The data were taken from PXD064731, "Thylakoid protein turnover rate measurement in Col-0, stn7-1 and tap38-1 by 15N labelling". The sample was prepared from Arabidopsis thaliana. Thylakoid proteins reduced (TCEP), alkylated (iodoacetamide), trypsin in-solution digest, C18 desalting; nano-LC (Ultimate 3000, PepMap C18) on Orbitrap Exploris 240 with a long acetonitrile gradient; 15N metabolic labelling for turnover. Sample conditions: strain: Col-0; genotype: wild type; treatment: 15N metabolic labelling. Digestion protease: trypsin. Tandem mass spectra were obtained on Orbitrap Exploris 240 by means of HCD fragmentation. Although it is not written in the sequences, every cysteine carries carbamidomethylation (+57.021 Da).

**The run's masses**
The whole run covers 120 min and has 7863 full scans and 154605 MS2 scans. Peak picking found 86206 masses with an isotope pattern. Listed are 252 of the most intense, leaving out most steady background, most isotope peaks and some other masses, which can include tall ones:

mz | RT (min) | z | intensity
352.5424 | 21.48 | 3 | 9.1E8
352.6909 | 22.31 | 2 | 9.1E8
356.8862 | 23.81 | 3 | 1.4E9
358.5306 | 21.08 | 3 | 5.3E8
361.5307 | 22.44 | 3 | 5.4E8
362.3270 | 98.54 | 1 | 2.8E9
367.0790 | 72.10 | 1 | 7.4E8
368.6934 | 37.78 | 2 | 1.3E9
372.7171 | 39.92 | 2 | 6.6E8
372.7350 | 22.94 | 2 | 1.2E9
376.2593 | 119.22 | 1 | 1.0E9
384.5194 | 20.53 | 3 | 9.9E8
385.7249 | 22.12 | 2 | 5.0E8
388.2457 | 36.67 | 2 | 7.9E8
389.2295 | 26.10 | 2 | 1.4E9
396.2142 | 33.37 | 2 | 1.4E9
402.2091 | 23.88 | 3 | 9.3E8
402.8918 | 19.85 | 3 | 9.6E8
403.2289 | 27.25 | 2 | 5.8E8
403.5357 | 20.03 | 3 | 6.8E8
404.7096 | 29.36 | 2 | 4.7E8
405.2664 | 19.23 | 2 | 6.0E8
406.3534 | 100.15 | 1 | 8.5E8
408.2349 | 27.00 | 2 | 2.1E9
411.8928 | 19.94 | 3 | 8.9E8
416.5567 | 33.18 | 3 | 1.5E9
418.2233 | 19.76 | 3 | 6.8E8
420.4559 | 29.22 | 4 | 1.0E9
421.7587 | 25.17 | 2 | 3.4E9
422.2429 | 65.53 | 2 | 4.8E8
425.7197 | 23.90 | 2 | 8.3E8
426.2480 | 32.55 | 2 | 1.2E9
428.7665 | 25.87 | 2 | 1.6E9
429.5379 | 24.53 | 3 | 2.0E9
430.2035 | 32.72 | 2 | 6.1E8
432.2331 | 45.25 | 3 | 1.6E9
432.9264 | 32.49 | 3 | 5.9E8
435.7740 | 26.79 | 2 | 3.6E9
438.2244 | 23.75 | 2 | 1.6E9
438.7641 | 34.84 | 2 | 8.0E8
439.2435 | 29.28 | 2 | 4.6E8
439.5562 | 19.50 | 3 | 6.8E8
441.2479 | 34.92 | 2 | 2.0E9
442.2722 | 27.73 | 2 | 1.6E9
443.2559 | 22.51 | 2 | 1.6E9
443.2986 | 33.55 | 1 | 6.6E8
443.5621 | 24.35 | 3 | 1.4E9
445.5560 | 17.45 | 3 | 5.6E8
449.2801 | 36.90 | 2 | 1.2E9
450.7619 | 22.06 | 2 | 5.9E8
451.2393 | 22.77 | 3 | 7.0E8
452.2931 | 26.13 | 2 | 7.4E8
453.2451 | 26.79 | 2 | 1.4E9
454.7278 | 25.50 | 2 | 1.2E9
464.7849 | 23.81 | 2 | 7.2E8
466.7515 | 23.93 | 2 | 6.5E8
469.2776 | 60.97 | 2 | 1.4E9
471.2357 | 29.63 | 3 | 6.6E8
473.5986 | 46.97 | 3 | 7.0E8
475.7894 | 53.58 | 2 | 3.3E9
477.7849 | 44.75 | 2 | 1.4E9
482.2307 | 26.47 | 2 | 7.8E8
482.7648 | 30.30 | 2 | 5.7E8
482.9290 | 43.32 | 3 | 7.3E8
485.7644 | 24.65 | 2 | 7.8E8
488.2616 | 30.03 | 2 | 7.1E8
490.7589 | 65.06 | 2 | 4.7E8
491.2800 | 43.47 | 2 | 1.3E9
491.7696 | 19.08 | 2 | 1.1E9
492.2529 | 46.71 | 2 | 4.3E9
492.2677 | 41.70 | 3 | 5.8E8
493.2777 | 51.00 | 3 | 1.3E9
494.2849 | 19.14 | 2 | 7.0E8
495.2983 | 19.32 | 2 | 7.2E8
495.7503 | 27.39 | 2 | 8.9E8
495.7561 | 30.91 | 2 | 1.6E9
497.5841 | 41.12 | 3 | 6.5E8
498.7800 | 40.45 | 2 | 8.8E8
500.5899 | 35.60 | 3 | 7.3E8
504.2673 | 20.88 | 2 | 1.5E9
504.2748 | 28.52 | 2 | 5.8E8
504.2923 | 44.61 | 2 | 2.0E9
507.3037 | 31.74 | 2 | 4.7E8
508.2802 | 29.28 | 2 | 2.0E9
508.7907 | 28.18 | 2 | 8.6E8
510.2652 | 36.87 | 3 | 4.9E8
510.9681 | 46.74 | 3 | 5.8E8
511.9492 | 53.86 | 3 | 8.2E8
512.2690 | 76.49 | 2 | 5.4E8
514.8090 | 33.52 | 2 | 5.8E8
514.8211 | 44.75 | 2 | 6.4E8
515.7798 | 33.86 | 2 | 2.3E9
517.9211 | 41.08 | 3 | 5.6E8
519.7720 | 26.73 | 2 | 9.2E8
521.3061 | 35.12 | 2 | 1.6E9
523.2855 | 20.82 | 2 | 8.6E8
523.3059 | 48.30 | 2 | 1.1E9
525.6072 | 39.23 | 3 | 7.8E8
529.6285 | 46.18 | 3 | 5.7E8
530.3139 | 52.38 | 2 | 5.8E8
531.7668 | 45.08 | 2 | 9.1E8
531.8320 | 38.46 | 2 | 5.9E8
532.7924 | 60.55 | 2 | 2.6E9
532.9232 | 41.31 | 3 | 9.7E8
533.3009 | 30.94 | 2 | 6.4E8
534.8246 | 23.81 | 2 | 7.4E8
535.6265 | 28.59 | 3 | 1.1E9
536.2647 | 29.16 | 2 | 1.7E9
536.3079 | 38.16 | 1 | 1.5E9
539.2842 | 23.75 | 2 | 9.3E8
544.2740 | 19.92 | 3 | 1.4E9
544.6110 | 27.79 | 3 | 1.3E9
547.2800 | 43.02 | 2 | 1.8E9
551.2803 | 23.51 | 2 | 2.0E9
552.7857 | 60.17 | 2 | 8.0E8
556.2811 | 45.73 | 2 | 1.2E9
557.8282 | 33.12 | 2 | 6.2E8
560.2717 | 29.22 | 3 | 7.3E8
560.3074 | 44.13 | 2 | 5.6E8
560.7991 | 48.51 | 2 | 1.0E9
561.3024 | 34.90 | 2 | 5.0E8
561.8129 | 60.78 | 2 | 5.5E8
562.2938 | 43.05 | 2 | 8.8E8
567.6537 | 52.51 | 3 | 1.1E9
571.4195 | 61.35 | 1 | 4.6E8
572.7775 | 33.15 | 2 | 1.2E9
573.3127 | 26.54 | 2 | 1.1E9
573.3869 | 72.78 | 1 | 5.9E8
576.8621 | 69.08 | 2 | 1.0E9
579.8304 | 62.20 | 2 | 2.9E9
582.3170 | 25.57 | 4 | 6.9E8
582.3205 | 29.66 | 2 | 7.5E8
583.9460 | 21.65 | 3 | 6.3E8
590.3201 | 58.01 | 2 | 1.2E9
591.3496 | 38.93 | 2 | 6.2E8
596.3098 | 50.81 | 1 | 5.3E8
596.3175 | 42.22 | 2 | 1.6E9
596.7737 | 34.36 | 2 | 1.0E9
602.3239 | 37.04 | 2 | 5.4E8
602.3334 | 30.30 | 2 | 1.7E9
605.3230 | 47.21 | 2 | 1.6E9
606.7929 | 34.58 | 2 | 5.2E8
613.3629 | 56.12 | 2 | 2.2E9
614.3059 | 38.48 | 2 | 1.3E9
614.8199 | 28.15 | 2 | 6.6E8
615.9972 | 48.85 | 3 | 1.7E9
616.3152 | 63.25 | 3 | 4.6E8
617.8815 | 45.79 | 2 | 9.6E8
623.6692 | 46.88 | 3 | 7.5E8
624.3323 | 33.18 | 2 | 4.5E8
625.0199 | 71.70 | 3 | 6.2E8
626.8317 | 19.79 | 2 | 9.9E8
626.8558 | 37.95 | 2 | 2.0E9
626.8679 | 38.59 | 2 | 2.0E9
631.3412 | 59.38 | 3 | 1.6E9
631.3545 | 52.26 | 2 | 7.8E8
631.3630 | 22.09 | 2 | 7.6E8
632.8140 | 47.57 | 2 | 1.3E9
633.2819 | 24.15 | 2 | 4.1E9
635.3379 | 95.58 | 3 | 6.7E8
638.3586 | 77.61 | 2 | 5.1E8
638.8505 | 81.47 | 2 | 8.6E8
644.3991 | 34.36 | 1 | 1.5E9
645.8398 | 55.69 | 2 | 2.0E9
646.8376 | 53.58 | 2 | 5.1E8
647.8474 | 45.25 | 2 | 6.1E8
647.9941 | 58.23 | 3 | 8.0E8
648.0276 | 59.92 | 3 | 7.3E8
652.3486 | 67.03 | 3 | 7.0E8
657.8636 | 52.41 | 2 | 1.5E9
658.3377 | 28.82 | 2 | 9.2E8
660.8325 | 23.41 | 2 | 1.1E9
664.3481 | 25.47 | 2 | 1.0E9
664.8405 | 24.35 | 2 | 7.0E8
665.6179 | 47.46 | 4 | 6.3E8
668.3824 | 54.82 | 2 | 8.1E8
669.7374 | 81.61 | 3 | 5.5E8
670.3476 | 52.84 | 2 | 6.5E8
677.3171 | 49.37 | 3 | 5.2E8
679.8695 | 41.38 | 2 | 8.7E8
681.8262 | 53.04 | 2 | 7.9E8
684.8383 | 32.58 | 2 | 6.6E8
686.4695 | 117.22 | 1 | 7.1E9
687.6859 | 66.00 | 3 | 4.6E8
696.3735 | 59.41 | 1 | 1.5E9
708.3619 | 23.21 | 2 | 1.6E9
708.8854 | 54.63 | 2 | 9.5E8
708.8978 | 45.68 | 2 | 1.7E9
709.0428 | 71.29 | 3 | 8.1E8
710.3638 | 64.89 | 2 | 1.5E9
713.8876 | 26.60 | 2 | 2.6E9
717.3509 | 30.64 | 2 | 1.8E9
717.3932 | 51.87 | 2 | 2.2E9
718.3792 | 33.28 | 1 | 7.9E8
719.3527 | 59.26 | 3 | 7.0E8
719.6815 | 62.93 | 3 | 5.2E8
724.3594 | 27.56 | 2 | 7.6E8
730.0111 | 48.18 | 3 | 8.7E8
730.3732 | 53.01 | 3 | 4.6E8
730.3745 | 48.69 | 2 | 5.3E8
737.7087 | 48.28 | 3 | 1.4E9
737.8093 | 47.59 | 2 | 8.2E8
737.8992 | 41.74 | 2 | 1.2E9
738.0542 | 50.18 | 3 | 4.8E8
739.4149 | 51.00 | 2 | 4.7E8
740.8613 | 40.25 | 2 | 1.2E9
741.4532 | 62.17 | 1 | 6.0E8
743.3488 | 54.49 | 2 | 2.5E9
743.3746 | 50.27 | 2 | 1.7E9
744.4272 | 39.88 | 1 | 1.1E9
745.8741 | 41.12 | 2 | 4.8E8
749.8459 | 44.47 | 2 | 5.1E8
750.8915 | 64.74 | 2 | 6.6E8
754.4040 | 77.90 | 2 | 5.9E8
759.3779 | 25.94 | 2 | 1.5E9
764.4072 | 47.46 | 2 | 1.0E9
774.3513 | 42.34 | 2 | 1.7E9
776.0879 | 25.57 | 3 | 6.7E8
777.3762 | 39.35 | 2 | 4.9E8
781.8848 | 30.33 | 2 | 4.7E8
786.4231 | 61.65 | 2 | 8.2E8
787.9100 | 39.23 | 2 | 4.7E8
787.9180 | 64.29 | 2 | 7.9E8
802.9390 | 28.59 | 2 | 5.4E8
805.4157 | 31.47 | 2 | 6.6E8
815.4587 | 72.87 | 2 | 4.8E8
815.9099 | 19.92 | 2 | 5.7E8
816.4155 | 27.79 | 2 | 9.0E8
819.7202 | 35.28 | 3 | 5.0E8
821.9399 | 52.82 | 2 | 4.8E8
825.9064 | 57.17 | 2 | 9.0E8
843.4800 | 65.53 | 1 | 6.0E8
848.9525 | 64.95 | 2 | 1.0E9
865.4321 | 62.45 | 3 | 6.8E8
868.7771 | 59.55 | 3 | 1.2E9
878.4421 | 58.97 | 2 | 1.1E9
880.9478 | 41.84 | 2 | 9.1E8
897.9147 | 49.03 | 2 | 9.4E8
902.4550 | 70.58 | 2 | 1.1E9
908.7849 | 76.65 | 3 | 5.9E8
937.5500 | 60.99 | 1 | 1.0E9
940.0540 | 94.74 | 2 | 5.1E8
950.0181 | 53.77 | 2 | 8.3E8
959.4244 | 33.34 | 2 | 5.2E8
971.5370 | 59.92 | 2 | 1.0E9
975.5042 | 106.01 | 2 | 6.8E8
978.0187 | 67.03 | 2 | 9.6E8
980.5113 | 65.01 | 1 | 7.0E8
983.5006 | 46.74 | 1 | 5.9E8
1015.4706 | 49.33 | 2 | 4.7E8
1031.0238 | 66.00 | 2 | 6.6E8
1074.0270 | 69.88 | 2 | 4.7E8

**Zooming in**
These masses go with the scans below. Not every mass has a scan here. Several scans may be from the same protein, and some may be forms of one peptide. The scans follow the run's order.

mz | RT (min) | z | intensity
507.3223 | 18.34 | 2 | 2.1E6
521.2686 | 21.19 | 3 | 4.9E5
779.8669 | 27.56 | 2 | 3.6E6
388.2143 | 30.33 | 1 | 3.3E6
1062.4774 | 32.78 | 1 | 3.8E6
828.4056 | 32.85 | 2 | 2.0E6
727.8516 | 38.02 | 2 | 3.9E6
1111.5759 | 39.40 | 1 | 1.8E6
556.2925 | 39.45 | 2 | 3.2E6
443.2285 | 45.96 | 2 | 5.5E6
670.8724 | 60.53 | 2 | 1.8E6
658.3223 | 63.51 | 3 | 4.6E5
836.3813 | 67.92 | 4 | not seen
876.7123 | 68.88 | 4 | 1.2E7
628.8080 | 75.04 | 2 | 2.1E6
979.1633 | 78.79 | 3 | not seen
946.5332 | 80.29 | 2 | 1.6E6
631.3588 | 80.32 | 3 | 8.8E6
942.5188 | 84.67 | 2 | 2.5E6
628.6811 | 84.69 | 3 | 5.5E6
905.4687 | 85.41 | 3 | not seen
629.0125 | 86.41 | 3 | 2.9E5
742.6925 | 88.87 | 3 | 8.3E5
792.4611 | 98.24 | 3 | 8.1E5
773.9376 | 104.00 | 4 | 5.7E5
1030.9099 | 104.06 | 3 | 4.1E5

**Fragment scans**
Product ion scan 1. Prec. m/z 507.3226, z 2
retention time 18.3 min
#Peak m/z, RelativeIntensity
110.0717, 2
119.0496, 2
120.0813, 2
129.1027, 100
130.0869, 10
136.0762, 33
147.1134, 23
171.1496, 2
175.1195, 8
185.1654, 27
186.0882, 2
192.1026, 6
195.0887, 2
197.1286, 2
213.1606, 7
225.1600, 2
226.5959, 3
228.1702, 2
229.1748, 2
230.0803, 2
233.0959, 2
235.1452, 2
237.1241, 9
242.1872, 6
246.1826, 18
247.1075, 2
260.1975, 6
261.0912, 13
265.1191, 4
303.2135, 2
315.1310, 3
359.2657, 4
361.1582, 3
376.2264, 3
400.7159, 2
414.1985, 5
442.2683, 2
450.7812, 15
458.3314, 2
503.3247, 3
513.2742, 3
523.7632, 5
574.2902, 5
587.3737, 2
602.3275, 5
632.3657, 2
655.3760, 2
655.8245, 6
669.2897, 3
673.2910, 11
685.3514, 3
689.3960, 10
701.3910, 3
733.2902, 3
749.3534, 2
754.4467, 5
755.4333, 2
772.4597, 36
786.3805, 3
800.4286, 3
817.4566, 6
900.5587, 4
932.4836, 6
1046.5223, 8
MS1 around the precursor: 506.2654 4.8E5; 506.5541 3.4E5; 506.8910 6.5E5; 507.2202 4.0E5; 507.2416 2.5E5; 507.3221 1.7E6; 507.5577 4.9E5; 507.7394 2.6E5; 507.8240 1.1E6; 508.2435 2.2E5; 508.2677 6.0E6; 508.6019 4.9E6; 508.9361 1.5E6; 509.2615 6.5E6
Peak assignments:
- y1-H2O, 129.1027
- y1-NH3, 130.0869
- y1, 147.1134
- b2-NH3, 225.1600
- b2, 242.1872
- y2, 260.1975
- GQE internal, 315.1310
- y3, 359.2657
- GQEV internal, 414.1985
- y8-NH3²⁺, 442.2683
- y8²⁺, 450.7812
- y4, 458.3314
- y5, 587.3737
- b6, 655.3760
- b7, 754.4467
- y7-NH3, 755.4333
- y7, 772.4597
- y8, 900.5587
Peptide: LKGQEVVLK
Chance of being right: 98%

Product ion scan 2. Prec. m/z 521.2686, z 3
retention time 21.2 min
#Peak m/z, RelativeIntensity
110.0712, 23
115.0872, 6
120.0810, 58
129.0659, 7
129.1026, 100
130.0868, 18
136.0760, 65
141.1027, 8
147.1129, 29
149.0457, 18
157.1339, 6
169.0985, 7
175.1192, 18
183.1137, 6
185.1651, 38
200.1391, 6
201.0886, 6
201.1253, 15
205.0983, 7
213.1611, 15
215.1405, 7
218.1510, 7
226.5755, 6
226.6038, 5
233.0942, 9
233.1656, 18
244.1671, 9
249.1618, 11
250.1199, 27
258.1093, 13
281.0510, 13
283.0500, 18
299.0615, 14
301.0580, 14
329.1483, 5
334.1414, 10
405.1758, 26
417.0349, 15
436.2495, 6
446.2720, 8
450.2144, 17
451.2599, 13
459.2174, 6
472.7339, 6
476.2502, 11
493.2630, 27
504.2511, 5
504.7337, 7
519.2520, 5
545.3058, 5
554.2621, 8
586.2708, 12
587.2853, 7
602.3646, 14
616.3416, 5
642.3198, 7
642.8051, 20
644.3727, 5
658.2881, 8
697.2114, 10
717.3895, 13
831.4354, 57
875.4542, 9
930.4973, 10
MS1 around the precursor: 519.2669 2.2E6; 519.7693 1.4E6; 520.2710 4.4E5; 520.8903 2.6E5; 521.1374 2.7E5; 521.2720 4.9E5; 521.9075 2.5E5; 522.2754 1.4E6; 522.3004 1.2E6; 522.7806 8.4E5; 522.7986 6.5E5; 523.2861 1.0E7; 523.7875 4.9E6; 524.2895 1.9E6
Peak assignments: none made
Peptide: no peptide assigned

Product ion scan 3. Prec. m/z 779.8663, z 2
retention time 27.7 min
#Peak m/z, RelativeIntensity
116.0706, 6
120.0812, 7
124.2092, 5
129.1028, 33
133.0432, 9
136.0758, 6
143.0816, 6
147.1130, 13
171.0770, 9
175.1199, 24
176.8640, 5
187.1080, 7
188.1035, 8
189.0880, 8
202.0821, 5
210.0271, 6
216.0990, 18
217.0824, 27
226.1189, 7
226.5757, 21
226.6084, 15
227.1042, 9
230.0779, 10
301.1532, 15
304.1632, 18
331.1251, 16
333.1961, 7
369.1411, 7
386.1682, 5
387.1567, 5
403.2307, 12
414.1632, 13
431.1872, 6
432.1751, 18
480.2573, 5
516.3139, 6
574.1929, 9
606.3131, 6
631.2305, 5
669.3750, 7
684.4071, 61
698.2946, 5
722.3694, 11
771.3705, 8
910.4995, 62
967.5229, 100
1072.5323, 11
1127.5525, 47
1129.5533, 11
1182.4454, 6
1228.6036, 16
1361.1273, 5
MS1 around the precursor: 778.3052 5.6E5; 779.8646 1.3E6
Peak assignments:
- imm. C(cam), 133.0432
- y1, 175.1199
- NT-CO internal, 188.1035
- a2, 189.0880
- DN-CO internal, 202.0821
- NT internal, 216.0990
- b2, 217.0824
- PE internal, 227.1042
- DN internal, 230.0779
- y2, 304.1632
- b3, 331.1251
- y3, 403.2307
- b4-H2O, 414.1632
- b4, 432.1751
- y4, 516.3139
- b5-H2O, 574.1929
- y6, 684.4071
- y8, 910.4995
- y9, 967.5229
- y10, 1127.5525
- y11, 1228.6036
Peptide: TDNTCGPEPALVER
Chance of being right: 99%

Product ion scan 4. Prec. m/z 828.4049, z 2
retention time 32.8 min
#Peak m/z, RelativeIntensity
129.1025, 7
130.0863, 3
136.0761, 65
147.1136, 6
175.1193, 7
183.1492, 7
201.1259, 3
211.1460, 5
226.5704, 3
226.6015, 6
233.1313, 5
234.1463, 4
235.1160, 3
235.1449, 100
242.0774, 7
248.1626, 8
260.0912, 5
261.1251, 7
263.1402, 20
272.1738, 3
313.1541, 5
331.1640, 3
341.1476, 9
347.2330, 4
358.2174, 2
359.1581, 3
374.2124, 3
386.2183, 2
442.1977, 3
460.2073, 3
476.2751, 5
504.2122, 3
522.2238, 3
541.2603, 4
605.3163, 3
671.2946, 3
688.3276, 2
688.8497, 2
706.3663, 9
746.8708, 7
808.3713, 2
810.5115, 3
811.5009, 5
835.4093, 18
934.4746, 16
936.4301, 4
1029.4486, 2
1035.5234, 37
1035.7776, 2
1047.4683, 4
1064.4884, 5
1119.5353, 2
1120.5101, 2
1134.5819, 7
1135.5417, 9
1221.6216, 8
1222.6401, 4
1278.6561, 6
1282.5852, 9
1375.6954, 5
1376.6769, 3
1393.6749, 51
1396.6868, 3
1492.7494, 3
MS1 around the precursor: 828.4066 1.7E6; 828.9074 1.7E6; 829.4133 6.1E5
Peak assignments:
- y1-H2O, 129.1025
- y1-NH3, 130.0863
- imm. Y, 136.0761
- y1, 147.1136
- VT internal, 201.1259
- a2, 235.1449
- N(deam)GS-H2O internal, 242.0774
- y2, 248.1626
- N(deam)GS internal, 260.0912
- b2, 263.1402
- y3, 347.2330
- VN(deam)GS internal, 359.1581
- y4, 476.2751
- b5-H2O, 504.2122
- b5, 522.2238
- y5, 605.3163
- y13-H2O²⁺, 688.3276
- y6, 706.3663
- y14²⁺, 746.8708
- y7, 835.4093
- y8, 934.4746
- y9, 1035.5234
- y10, 1134.5819
- y11, 1221.6216
- y12, 1278.6561
- y13, 1393.6749
- y14, 1492.7494
Peptide: YVN(deam)GSVTVETEEVTK
Chance of being right: 99%

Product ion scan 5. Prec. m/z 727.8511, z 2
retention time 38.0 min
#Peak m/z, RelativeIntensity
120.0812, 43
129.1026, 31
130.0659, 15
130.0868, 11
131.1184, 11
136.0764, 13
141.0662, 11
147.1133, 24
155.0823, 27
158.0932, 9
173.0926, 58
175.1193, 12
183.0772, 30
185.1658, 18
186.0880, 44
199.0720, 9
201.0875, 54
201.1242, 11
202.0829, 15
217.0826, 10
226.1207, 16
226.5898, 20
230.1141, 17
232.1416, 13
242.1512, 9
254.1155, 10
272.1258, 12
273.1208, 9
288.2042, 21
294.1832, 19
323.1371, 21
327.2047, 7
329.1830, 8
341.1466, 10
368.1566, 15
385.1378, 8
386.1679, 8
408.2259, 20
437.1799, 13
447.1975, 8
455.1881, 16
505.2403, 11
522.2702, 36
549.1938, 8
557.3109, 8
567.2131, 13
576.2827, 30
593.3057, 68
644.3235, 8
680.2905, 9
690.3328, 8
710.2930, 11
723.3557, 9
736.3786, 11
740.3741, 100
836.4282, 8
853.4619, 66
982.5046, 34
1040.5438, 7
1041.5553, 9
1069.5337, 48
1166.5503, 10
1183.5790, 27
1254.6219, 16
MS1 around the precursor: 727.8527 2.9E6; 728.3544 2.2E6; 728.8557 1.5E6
Peak assignments:
- imm. F, 120.0812
- y1-H2O, 129.1026
- y1-NH3, 130.0868
- y1, 147.1133
- AN-CO internal, 158.0932
- a2, 173.0926
- b2-H2O, 183.0772
- AN internal, 186.0880
- SE-H2O internal, 199.0720
- b2, 201.0875
- NS internal, 202.0829
- SE internal, 217.0826
- b3-H2O, 254.1155
- b3, 272.1258
- ANS internal, 273.1208
- y2, 294.1832
- b4-H2O, 368.1566
- b4, 386.1679
- y3, 408.2259
- FANN internal, 447.1975
- b5-H2O, 455.1881
- y4-NH3, 505.2403
- y4, 522.2702
- y5-NH3, 576.2827
- y5, 593.3057
- y6-NH3, 723.3557
- y6, 740.3741
- y7-NH3, 836.4282
- y7, 853.4619
- y8, 982.5046
- y9, 1069.5337
- y10-NH3, 1166.5503
- y10, 1183.5790
- y11, 1254.6219
Peptide: EAANSELFANNFK
Chance of being right: 99%

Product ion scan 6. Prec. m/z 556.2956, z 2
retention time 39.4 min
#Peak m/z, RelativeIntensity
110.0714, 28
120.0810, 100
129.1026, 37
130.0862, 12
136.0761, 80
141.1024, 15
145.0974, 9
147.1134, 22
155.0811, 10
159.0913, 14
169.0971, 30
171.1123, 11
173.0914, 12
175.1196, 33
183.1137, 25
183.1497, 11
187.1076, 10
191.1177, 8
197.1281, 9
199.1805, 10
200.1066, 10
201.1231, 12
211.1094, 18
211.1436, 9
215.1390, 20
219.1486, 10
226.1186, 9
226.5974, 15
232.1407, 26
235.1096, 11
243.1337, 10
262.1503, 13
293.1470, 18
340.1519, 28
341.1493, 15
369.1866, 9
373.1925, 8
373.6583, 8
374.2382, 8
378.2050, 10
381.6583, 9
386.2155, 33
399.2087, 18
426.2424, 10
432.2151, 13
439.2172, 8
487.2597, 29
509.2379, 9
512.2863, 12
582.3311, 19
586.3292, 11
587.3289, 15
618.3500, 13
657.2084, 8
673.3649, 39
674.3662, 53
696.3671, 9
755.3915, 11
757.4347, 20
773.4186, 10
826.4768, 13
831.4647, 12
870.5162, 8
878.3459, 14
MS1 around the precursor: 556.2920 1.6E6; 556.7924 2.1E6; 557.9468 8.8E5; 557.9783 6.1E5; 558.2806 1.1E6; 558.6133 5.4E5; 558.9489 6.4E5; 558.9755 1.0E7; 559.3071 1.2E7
Peak assignments:
- y1, 175.1196
- a2, 183.1137
- b2, 211.1094
- y2, 232.1407
- b3, 340.1519
- y4-NH3, 369.1866
- y8-NH3²⁺, 378.2050
- y4, 386.2155
- b4, 439.2172
- y5, 487.2597
- y6, 586.3292
- y7, 673.3649
Peptide: (pyro)-QVEVSVTPGGR
Chance of being right: 99%

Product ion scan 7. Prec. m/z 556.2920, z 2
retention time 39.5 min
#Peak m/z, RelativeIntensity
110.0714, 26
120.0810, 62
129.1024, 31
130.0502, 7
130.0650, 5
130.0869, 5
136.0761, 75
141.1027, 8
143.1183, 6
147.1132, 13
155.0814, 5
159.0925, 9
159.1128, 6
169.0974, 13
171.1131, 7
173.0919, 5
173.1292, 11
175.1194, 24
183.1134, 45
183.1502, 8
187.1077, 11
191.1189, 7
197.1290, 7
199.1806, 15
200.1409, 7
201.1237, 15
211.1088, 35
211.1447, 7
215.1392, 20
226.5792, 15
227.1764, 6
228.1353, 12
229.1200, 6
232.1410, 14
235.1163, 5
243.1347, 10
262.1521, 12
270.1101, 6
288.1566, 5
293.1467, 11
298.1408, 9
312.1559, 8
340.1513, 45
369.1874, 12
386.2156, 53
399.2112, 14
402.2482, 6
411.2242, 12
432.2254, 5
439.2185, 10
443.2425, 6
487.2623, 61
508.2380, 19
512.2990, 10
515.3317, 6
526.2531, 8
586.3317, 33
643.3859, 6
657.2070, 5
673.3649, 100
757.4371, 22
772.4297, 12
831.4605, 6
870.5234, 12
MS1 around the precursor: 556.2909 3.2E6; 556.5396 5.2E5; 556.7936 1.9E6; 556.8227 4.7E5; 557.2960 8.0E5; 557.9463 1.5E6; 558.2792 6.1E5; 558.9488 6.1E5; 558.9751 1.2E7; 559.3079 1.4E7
The same precursor as scan 6 and at about the same time. Shared peaks include scan 6's b3, b4, y1, y2, y4, y5, y6 and y7.
Peak assignments:
- PG internal, 155.0814
- VS-CO internal, 159.1128
- VS-H2O internal, 169.0974
- VT-CO internal, 173.1292
- y1, 175.1194
- a2, 183.1134
- VS internal, 187.1077
- VT internal, 201.1237
- b2, 211.1088
- VE internal, 229.1200
- y2, 232.1410
- SVT internal, 288.1566
- a3, 312.1559
- b3, 340.1513
- y4-NH3, 369.1874
- y4, 386.2156
- a4, 411.2242
- b4, 439.2185
- y5, 487.2623
- b5-H2O, 508.2380
- b5, 526.2531
- y6, 586.3317
- y7, 673.3649
- y8, 772.4297
Peptide: (pyro)-QVEVSVTPGGR
Chance of being right: 99%

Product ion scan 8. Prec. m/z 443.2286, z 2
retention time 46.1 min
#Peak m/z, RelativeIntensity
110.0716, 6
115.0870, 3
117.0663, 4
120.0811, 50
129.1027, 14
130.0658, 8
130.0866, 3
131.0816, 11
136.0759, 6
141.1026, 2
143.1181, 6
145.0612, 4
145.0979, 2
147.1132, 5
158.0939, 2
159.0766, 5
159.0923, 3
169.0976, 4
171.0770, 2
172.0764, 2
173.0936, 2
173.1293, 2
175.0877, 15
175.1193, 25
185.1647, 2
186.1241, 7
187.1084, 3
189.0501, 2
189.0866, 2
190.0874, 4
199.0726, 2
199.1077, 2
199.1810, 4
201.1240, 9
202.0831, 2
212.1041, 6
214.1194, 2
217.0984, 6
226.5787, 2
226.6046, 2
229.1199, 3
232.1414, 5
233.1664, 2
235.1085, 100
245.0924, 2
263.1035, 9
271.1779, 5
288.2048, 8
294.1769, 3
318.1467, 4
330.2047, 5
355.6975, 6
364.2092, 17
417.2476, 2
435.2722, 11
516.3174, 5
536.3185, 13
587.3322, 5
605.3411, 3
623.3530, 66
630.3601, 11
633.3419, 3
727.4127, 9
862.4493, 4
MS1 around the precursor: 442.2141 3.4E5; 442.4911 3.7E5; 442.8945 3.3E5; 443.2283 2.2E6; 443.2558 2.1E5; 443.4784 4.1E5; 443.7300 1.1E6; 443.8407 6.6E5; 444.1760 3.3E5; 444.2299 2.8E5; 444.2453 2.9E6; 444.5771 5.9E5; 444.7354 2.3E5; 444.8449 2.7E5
Peak assignments:
- imm. F, 120.0811
- y1-NH3, 158.0939
- ST-H2O internal, 171.0770
- y1, 175.1193
- ST internal, 189.0866
- a2, 235.1085
- b2-H2O, 245.0924
- b2, 263.1035
- y2-NH3, 271.1779
- y2, 288.2048
- y3, 435.2722
- y4, 536.3185
- y5-H2O, 605.3411
- y5, 623.3530
Peptide: DFSTFIR
Chance of being right: 85%

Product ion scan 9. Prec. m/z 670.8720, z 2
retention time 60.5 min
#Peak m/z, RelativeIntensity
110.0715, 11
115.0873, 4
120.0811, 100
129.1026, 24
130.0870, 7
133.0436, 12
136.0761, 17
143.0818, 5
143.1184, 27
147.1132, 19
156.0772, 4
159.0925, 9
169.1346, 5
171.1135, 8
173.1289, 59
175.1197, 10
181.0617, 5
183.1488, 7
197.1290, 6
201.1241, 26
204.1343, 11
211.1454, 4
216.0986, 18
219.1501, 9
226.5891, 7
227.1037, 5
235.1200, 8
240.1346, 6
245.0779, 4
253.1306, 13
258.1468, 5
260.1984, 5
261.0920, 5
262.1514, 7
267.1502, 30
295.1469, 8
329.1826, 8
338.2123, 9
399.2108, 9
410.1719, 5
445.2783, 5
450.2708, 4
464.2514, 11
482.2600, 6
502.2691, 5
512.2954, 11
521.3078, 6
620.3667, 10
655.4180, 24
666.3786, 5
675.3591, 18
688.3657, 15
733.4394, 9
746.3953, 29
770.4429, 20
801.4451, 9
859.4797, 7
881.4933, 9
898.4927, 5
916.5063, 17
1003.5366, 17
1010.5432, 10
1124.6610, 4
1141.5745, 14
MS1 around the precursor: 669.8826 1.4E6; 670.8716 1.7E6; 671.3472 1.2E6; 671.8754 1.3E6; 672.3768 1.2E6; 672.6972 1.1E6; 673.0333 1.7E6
Peak assignments:
- imm. H, 110.0715
- imm. Y, 136.0761
- y1, 175.1197
- a2, 197.1290
- LSG-H2O internal, 240.1346
- LSG internal, 258.1468
- y2, 262.1514
- SGLA internal, 329.1826
- b3, 338.2123
- y3, 399.2108
- b5-H2O, 464.2514
- b5, 482.2600
- y9²⁺, 502.2691
- y4, 512.2954
- b7, 666.3786
- y5, 675.3591
- y6, 746.3953
- y7, 859.4797
- y8-H2O, 898.4927
- y8, 916.5063
- y9, 1003.5366
Peptide: (pyro)-QILSGLAYLHSR
Chance of being right: 99%

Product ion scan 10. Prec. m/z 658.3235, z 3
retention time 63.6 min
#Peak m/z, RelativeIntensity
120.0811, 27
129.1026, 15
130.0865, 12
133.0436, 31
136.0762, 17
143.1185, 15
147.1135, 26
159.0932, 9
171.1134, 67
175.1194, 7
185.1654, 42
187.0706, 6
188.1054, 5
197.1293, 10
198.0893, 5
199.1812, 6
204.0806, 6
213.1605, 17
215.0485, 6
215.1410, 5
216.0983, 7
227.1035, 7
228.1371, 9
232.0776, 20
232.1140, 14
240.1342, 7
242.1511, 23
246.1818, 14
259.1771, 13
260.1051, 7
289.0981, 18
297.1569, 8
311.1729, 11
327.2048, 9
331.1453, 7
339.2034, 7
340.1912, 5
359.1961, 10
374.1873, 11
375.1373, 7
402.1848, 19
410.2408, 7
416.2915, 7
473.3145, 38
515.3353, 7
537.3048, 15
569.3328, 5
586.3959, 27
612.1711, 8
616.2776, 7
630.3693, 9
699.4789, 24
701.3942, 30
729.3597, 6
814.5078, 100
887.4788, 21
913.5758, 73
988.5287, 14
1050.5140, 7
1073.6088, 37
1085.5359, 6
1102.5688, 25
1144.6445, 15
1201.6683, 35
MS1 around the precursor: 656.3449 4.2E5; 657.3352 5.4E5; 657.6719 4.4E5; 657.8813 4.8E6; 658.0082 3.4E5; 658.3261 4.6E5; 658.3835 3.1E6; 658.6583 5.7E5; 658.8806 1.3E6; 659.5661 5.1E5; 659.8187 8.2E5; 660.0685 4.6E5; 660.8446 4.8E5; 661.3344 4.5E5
Peak assignments:
- imm. F, 120.0811
- y1-H2O, 129.1026
- y1-NH3, 130.0865
- imm. Y, 136.0762
- y1, 147.1135
- b2, 187.0706
- y3, 359.1961
- y9, 1050.5140
Peptide: EGLLEAFYGVYEKDPDK
Chance of being right: 90%
Further peaks fit a co-eluting peptide: LGACVDLLGGLVK [z=2] - b2 171.1134, b3 242.1511, y2 246.1818, y6 586.3959, b6 616.2776, y7 699.4789, b7 729.3597, y8 814.5078, y9 913.5758, y10 1073.6088, y11 1144.6445, y12 1201.6683

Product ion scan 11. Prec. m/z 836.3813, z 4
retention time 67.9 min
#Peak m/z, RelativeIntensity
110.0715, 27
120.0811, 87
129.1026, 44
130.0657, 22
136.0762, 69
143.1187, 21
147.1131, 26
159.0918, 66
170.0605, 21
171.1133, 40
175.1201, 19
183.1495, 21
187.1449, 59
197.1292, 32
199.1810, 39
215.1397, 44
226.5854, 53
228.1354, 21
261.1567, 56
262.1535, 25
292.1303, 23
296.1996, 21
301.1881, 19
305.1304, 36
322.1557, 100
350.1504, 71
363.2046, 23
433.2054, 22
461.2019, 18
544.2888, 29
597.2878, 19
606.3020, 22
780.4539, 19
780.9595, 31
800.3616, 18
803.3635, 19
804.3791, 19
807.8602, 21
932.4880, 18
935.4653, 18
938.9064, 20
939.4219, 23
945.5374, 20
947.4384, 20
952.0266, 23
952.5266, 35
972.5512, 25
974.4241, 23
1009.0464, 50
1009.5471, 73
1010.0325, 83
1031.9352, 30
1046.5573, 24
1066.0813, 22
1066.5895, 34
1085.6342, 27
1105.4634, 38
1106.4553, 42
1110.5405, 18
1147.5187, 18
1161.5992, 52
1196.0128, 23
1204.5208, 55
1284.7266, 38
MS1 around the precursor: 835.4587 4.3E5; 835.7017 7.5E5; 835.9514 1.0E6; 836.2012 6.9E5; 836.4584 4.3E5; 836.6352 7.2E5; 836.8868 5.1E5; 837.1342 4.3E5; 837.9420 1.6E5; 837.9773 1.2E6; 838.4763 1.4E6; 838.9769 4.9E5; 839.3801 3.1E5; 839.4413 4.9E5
Peak assignments:
- imm. H, 110.0715
- imm. F, 120.0811
- y1-H2O, 129.1026
- imm. Y, 136.0762
- y1, 147.1131
- imm. W, 159.0918
- y2, 261.1567
- a2, 322.1557
- b2, 350.1504
- y4, 433.2054
- PTFD internal, 461.2019
- y7, 800.3616
- y13²⁺, 807.8602
- b8, 935.4653
- y15²⁺, 938.9064
- y8, 947.4384
- y16²⁺, 974.4241
- y17²⁺, 1031.9352
- y18²⁺, 1105.4634
- y20-NH3²⁺, 1196.0128
- y20²⁺, 1204.5208
Peptide: WYITSGLNPTFDAFDCQLHEFHTEGDNK
Chance of being right: 90%

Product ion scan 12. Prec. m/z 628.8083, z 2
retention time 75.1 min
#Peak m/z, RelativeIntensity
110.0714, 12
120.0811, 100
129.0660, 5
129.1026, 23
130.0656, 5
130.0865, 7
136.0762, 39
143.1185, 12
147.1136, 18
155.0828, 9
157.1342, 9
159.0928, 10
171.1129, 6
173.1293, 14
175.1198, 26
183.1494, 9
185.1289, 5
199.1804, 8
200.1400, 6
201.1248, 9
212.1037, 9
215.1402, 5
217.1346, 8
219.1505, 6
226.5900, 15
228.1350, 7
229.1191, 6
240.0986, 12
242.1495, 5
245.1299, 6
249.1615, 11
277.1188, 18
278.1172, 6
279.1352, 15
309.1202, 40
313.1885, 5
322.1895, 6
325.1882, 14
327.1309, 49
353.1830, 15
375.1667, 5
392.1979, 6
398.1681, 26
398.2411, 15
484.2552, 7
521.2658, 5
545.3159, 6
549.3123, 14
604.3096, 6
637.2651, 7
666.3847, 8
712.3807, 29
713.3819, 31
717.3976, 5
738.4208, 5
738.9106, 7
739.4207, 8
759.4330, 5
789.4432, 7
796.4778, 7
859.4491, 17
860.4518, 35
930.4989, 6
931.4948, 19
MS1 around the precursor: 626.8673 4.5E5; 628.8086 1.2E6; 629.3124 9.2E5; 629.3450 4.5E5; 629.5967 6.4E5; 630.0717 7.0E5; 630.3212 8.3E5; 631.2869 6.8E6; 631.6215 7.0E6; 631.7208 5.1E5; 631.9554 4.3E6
Peak assignments:
- imm. F, 120.0811
- imm. Y, 136.0762
- y1, 175.1198
- NL-CO internal, 200.1400
- NL internal, 228.1350
- YN internal, 278.1172
- b3-H2O, 309.1202
- y2, 322.1895
- b3, 327.1309
- b4, 398.1681
- y8-NH3²⁺, 521.2658
- y4, 549.3123
- y5, 712.3807
- y6, 859.4491
Peptide: (pyro)-QSQAFYNLFR
Chance of being right: 99%

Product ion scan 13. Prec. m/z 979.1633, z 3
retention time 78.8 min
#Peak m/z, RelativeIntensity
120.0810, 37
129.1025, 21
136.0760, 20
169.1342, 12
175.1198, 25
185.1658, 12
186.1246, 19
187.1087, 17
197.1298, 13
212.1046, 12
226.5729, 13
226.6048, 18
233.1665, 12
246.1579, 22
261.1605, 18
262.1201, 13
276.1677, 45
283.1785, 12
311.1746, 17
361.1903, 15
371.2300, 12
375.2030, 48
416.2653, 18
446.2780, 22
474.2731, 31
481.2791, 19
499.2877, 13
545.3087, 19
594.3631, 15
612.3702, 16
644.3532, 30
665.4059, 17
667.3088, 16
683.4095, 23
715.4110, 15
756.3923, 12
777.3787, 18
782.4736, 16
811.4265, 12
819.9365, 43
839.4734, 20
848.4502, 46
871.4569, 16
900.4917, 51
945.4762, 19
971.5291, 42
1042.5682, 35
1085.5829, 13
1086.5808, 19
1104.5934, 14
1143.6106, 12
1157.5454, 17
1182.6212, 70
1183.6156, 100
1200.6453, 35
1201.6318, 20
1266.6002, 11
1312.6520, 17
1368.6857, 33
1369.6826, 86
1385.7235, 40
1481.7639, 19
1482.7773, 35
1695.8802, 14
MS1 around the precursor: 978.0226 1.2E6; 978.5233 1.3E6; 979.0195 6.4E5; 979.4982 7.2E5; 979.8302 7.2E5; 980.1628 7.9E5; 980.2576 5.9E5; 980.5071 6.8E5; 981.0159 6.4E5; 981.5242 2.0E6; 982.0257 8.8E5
Peak assignments:
- imm. F, 120.0810
- y1-H2O, 129.1025
- y2-H2O, 186.1246
- y2-NH3, 187.1087
- y6, 667.3088
- b7, 777.3787
- b9, 945.4762
- b11, 1157.5454
- y11-NH3, 1266.6002
Peptide: KSDLGEFPAPDPSVLVQNFNISDFNGK
Chance of being right: 60%

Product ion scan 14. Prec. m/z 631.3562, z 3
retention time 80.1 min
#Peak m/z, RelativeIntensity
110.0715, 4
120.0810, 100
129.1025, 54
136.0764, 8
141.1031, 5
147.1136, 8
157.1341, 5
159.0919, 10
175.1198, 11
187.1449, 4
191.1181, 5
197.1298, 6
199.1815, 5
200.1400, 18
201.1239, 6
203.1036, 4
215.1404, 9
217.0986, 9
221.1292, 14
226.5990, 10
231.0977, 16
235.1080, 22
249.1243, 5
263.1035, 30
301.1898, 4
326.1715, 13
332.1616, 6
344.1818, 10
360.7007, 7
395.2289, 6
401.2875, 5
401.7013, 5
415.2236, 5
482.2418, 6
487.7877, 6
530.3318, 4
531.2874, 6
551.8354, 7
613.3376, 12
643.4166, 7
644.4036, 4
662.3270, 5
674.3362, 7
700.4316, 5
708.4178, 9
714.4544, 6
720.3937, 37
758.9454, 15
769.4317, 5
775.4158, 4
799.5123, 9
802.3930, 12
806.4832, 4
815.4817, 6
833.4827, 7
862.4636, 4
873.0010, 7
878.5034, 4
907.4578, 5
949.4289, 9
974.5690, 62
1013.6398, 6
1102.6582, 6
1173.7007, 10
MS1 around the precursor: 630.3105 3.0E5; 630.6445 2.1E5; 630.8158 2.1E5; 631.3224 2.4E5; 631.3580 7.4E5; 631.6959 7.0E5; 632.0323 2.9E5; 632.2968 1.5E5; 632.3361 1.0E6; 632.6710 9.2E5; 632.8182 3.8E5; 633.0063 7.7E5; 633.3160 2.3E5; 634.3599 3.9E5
Peak assignments:
- imm. F, 120.0810
- imm. Y, 136.0764
- y1, 175.1198
- IT-CO internal, 187.1449
- IT-H2O internal, 197.1298
- AK internal, 200.1400
- TE-CO internal, 203.1036
- IT internal, 215.1404
- TE internal, 231.0977
- a2, 235.1080
- b2, 263.1035
- ITE-H2O internal, 326.1715
- PYA internal, 332.1616
- ITE internal, 344.1818
- y3, 401.2875
- y8²⁺, 487.7877
- y4, 530.3318
- y9²⁺, 551.8354
- y5, 643.4166
- y12²⁺, 708.4178
- y6, 714.4544
- y13²⁺, 758.9454
- y14-H2O²⁺, 806.4832
- y14²⁺, 815.4817
- y15²⁺, 873.0010
- y8, 974.5690
- y9, 1102.6582
- y10, 1173.7007
Peptide: FDITEIAKPYALELLR
Chance of being right: 99%
Further peaks fit a co-eluting peptide: WAM(ox)LGVAGM(ox)LLPEVFTK [z=3] - y1 147.1136, y3 395.2289, b6 674.3362, y6 720.3937, b8 802.3930, y7 833.4827, b9 949.4289

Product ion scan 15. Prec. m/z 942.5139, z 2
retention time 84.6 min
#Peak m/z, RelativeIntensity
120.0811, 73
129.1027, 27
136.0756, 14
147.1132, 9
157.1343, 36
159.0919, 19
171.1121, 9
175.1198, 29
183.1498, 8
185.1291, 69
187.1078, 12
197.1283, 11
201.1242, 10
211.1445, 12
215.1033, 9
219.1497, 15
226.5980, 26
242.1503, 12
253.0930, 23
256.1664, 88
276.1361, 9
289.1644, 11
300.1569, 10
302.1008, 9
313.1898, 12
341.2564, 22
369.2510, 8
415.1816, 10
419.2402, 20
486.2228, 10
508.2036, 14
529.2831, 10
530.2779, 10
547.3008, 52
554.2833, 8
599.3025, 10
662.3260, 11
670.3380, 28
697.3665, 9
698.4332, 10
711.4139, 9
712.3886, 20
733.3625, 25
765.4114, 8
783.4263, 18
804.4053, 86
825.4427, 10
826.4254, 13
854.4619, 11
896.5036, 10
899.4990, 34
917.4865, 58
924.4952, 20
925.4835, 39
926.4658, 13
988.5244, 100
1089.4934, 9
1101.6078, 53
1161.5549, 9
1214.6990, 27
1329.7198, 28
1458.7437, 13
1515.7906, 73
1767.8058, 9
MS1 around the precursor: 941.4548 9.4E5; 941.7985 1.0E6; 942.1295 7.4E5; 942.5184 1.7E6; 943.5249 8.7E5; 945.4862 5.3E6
Peak assignments:
- imm. F, 120.0811
- a2, 157.1343
- IG internal, 171.1121
- y1, 175.1198
- b2, 185.1291
- AIG internal, 242.1503
- b3, 256.1664
- IGE internal, 300.1569
- GED internal, 302.1008
- AAIG internal, 313.1898
- a4, 341.2564
- b4, 369.2510
- IGED internal, 415.1816
- y3, 419.2402
- y4-NH3, 530.2779
- y4, 547.3008
- y5, 662.3260
- b7, 670.3380
- y6, 733.3625
- b8-H2O, 765.4114
- b8, 783.4263
- y7, 804.4053
- b9, 896.5036
- y8, 917.4865
- y9, 988.5244
- y10, 1101.6078
- y11, 1214.6990
- y12, 1329.7198
- y14, 1515.7906
Peptide: LAAIGEDLLAIAADQPFR
Chance of being right: 99%

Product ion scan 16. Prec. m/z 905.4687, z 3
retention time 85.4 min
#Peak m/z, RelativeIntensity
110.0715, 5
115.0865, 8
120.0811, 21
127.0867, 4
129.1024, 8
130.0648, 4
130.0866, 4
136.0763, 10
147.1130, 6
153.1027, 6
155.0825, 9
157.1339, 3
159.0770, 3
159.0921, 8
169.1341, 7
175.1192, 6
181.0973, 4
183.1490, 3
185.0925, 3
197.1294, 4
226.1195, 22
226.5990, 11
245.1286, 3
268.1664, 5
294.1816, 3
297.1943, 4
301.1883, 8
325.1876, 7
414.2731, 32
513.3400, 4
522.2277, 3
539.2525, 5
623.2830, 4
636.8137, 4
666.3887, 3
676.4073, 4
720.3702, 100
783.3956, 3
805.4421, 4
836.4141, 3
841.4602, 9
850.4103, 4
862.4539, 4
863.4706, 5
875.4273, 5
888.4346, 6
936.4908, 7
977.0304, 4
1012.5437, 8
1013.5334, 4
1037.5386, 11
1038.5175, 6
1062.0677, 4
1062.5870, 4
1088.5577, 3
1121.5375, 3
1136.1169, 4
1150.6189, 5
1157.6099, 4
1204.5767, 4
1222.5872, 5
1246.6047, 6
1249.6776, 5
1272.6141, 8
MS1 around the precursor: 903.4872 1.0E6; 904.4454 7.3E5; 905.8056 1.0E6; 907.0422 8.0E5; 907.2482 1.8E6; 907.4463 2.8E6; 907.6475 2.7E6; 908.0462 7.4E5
Peak assignments:
- y1-H2O, 129.1024
- y1-NH3, 130.0866
- imm. Y, 136.0763
- y1, 147.1130
- imm. W, 159.0921
- a2, 169.1341
- b2, 197.1294
- PGI internal, 268.1664
- PQV internal, 325.1876
- y4, 414.2731
- y5, 513.3400
- y6, 676.4073
- y7, 805.4421
- b7, 875.4273
- y8, 936.4908
- y9, 1037.5386
- b9-H2O, 1121.5375
- y10, 1150.6189
- b10-H2O, 1222.5872
- y11, 1249.6776
Peptide: VPSIYWEYTTPQVLTMEYVPGIK
Chance of being right: 99%

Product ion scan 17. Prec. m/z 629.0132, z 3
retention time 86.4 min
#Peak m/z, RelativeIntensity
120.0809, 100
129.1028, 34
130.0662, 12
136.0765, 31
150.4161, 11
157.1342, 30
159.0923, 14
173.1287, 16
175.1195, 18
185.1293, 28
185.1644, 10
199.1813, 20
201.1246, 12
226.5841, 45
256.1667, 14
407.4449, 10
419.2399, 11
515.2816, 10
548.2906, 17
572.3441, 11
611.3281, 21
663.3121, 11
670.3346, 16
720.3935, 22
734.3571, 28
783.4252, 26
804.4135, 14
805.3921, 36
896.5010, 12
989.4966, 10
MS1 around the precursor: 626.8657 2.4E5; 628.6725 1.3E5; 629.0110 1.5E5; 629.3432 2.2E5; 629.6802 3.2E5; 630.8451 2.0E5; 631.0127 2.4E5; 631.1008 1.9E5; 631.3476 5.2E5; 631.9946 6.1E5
Against scan 15, the neutral mass is about 1.00 Da heavier. Shared peaks include scan 15's b2, b3, b7, b8, b9, y1 and y3. Shifted by that mass: that scan's y6 to 734.3571, y7 to 805.3921.
Peak assignments:
- imm. F, 120.0809
- a2, 157.1342
- y1, 175.1195
- b2, 185.1293
- b3, 256.1667
- y3, 419.2399
- y4, 548.2906
- y5, 663.3121
- b7, 670.3346
- y6, 734.3571
- b8, 783.4252
- y7, 805.3921
- b9, 896.5010
- y9, 989.4966
Peptide: LAAIGEDLLAIAADQ(deam)PFR
Chance of being right: 98%

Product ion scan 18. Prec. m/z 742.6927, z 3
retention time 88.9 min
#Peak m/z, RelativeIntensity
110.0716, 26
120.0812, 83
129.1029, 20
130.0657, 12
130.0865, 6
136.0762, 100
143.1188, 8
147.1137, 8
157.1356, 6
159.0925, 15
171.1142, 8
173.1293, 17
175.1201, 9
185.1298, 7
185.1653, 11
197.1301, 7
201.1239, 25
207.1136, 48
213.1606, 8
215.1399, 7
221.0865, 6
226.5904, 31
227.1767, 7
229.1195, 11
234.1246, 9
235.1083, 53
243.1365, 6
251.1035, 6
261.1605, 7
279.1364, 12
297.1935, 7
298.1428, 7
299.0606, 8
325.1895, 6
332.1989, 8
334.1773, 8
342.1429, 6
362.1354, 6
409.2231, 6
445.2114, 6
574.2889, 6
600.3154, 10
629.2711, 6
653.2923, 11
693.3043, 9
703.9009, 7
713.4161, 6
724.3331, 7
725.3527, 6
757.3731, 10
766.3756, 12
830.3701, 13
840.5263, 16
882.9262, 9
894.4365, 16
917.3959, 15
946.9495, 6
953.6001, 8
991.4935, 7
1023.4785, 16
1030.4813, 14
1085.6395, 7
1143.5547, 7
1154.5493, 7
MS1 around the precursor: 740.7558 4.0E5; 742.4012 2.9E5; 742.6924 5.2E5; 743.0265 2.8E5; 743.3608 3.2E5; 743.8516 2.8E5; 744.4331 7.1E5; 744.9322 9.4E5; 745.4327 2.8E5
Peak assignments:
- imm. H, 110.0716
- imm. F, 120.0812
- imm. Y, 136.0762
- AV-CO internal, 143.1188
- AV internal, 171.1142
- LS-CO internal, 173.1293
- LS internal, 201.1239
- a2, 207.1136
- LE-CO internal, 215.1399
- IL internal, 227.1767
- VE internal, 229.1195
- b2, 235.1083
- LE internal, 243.1365
- SY internal, 251.1035
- b3, 334.1773
- y3, 342.1429
- b4-H2O, 445.2114
- y6, 693.3043
- y13²⁺, 757.3731
- y7, 830.3701
- y8, 917.3959
- y16²⁺, 946.9495
- y18-NH3²⁺, 1023.4785
- y9, 1030.4813
- y10, 1143.5547
Peptide: YAVESYLEQILSHGFFHAD
Chance of being right: 99%

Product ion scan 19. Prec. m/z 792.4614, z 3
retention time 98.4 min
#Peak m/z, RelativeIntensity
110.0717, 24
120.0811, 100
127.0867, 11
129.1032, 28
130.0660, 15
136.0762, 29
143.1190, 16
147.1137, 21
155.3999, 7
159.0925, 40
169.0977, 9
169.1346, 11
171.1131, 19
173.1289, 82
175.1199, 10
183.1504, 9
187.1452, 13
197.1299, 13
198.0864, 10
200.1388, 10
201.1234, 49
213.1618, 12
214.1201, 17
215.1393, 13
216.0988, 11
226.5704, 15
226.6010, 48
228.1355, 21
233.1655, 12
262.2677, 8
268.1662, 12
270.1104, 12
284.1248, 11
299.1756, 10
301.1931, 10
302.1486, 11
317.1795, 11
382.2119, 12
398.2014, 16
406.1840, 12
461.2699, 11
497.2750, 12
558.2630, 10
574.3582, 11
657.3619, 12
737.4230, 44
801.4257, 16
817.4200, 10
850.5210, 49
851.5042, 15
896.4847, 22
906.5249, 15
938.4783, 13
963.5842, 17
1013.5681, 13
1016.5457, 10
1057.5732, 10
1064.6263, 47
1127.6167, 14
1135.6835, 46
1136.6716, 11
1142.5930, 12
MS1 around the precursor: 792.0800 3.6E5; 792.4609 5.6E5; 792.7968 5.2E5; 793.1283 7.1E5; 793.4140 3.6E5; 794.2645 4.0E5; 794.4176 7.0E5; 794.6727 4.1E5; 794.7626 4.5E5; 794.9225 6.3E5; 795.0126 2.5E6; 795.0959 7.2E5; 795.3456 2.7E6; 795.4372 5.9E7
Peak assignments:
- y1-H2O, 129.1032
- imm. Y, 136.0762
- y1, 147.1137
- a2, 173.1289
- GSA-H2O internal, 198.0864
- b2, 201.1234
- GSA internal, 216.0988
- NLA internal, 299.1756
- b5-H2O, 398.2014
- y4, 461.2699
- b6-H2O, 497.2750
- y5, 574.3582
- b8, 657.3619
- y6, 737.4230
- b10, 801.4257
- y7, 850.5210
- y16-NH3²⁺, 851.5042
- b11-H2O, 896.4847
- y8, 963.5842
- b12, 1013.5681
- y9, 1064.6263
- b13, 1127.6167
- y10, 1135.6835
Peptide: TVGSAVAAGSLVNLATILYLNSIK
Chance of being right: 99%

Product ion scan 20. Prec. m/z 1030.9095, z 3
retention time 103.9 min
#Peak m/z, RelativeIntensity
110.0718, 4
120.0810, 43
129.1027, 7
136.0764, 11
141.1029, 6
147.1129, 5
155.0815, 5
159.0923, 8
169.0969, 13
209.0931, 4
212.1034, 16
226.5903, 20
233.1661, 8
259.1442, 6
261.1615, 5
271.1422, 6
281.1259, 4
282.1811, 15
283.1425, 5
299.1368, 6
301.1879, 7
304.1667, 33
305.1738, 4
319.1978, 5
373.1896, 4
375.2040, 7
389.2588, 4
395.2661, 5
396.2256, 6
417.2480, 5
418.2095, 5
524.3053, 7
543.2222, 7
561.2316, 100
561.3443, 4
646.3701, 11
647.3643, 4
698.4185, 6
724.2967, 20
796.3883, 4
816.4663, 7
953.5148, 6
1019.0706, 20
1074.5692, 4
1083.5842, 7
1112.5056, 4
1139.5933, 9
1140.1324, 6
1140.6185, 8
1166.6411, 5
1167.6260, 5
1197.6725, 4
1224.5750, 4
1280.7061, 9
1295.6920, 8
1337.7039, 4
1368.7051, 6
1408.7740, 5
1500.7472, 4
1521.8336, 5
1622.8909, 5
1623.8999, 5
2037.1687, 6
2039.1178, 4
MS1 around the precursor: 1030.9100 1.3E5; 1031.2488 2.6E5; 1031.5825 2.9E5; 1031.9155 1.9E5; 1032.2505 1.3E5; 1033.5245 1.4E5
Peak assignments:
- imm. H, 110.0718
- imm. F, 120.0810
- a2, 129.1027
- y1, 147.1129
- PAI internal, 282.1811
- NPA internal, 283.1425
- y3-H2O, 301.1879
- b3, 304.1667
- y3, 319.1978
- FIN internal, 375.2040
- PAII internal, 395.2661
- INPA internal, 396.2256
- b4, 417.2480
- PAIIE internal, 524.3053
- y6, 646.3701
- y8, 816.4663
- y9, 953.5148
- y20²⁺, 1019.0706
- y21-H2O²⁺, 1074.5692
- y21²⁺, 1083.5842
- y22²⁺, 1140.1324
- y12, 1166.6411
- y25²⁺, 1280.7061
- y13, 1295.6920
- b13-H2O, 1337.7039
- y14, 1408.7740
- y15, 1521.8336
- y16, 1622.8909
- y16 M+1, 1623.8999
Peptide: GVFINPAIIEPFGLTLIEAAAHGLPMVATK
Chance of being right: 99%

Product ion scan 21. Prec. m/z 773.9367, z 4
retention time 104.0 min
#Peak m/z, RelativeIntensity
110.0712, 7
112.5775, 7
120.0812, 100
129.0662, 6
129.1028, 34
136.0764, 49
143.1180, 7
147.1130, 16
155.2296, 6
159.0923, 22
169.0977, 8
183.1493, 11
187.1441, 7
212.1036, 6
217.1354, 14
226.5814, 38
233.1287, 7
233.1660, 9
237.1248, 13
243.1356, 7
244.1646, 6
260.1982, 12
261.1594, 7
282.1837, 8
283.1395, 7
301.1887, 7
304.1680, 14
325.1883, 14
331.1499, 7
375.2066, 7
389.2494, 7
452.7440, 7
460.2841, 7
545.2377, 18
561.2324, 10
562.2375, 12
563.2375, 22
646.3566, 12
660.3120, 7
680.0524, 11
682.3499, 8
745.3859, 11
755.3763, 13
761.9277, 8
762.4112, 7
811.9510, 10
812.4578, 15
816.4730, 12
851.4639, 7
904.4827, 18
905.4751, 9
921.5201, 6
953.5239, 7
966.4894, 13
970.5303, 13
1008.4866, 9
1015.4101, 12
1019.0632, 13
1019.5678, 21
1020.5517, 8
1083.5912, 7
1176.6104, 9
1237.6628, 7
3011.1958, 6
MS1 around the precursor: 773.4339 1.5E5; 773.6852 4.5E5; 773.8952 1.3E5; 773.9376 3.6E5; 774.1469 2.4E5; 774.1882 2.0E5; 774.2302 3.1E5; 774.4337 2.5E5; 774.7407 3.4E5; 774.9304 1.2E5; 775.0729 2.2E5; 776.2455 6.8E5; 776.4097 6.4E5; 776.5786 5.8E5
Peak assignments:
- imm. H, 110.0712
- imm. F, 120.0812
- a2, 129.1028
- y1, 147.1130
- PAI internal, 282.1837
- NPA internal, 283.1395
- y3-H2O, 301.1887
- b3, 304.1680
- INP internal, 325.1883
- y6, 646.3566
- b7-NH3, 682.3499
- y16²⁺, 811.9510
- b8, 812.4578
- y8, 816.4730
- y9, 953.5239
- y19²⁺, 970.5303
- y20²⁺, 1019.0632
- y20²⁺ M+1, 1019.5678
- y21²⁺, 1083.5912
Peptide: GVFINPAIIEPFGLTLIEAAAHGLPMVATK at M+2
Chance of being right: 90%

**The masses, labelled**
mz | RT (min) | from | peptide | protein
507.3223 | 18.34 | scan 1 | LKGQEVVLK | ABC1K8
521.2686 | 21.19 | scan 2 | unknown | -
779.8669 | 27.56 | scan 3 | TDNTCGPEPALVER | VDE1
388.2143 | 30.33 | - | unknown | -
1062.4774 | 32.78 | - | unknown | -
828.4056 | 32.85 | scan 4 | YVN(deam)GSVTVETEEVTK | ABC1K8
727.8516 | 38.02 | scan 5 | EAANSELFANNFK | ABC1K8
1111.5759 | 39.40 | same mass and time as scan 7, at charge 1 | (pyro)-QVEVSVTPGGR | ABC1K8
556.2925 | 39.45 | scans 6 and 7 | (pyro)-QVEVSVTPGGR | ABC1K8
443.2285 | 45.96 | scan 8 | DFSTFIR | VDE1
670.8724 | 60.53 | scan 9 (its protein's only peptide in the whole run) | (pyro)-QILSGLAYLHSR | MKK4 (rests on one peptide)
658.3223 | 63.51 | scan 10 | EGLLEAFYGVYEKDPDK | ABC1K8
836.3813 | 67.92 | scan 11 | WYITSGLNPTFDAFDCQLHEFHTEGDNK | VDE1
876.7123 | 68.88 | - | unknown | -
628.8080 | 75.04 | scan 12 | (pyro)-QSQAFYNLFR | ABC1K8
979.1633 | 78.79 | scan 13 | KSDLGEFPAPDPSVLVQNFNISDFNGK (uncertain) | VDE1, if the peptide is right
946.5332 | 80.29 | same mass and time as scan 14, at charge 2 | FDITEIAKPYALELLR | ABC1K8
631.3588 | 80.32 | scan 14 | FDITEIAKPYALELLR | ABC1K8
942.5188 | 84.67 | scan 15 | LAAIGEDLLAIAADQPFR | ABC1K8
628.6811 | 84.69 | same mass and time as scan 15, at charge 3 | LAAIGEDLLAIAADQPFR | ABC1K8
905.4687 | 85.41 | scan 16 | VPSIYWEYTTPQVLTMEYVPGIK | ABC1K8
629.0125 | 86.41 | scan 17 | LAAIGEDLLAIAADQ(deam)PFR | ABC1K8
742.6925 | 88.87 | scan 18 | YAVESYLEQILSHGFFHAD | ABC1K8
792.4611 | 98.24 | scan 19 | TVGSAVAAGSLVNLATILYLNSIK | ABC1K8
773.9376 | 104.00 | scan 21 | GVFINPAIIEPFGLTLIEAAAHGLPMVATK at M+2 | SPS1
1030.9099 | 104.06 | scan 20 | GVFINPAIIEPFGLTLIEAAAHGLPMVATK | SPS1

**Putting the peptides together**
- Scans 1, 4, 5, 6, 7, 10, 12, 14, 15, 16, 17, 18 and 19: 11 peptides of Protein ACTIVITY OF BC1 COMPLEX KINASE 8, chloroplastic (ABC1K8, Q93Y08). These scans cover residues 113-127, 156-166, 307-315, 373-385, 392-414, 434-452, 485-501, 571-588, 614-629, 649-658 and 700-723 of its 761 residues.
- Scans 3, 8 and 11: 3 peptides of Violaxanthin de-epoxidase, chloroplastic (VDE1, Q39249). These scans cover residues 216-243 and 351-371 of its 462 residues. Scan 13 may belong here too.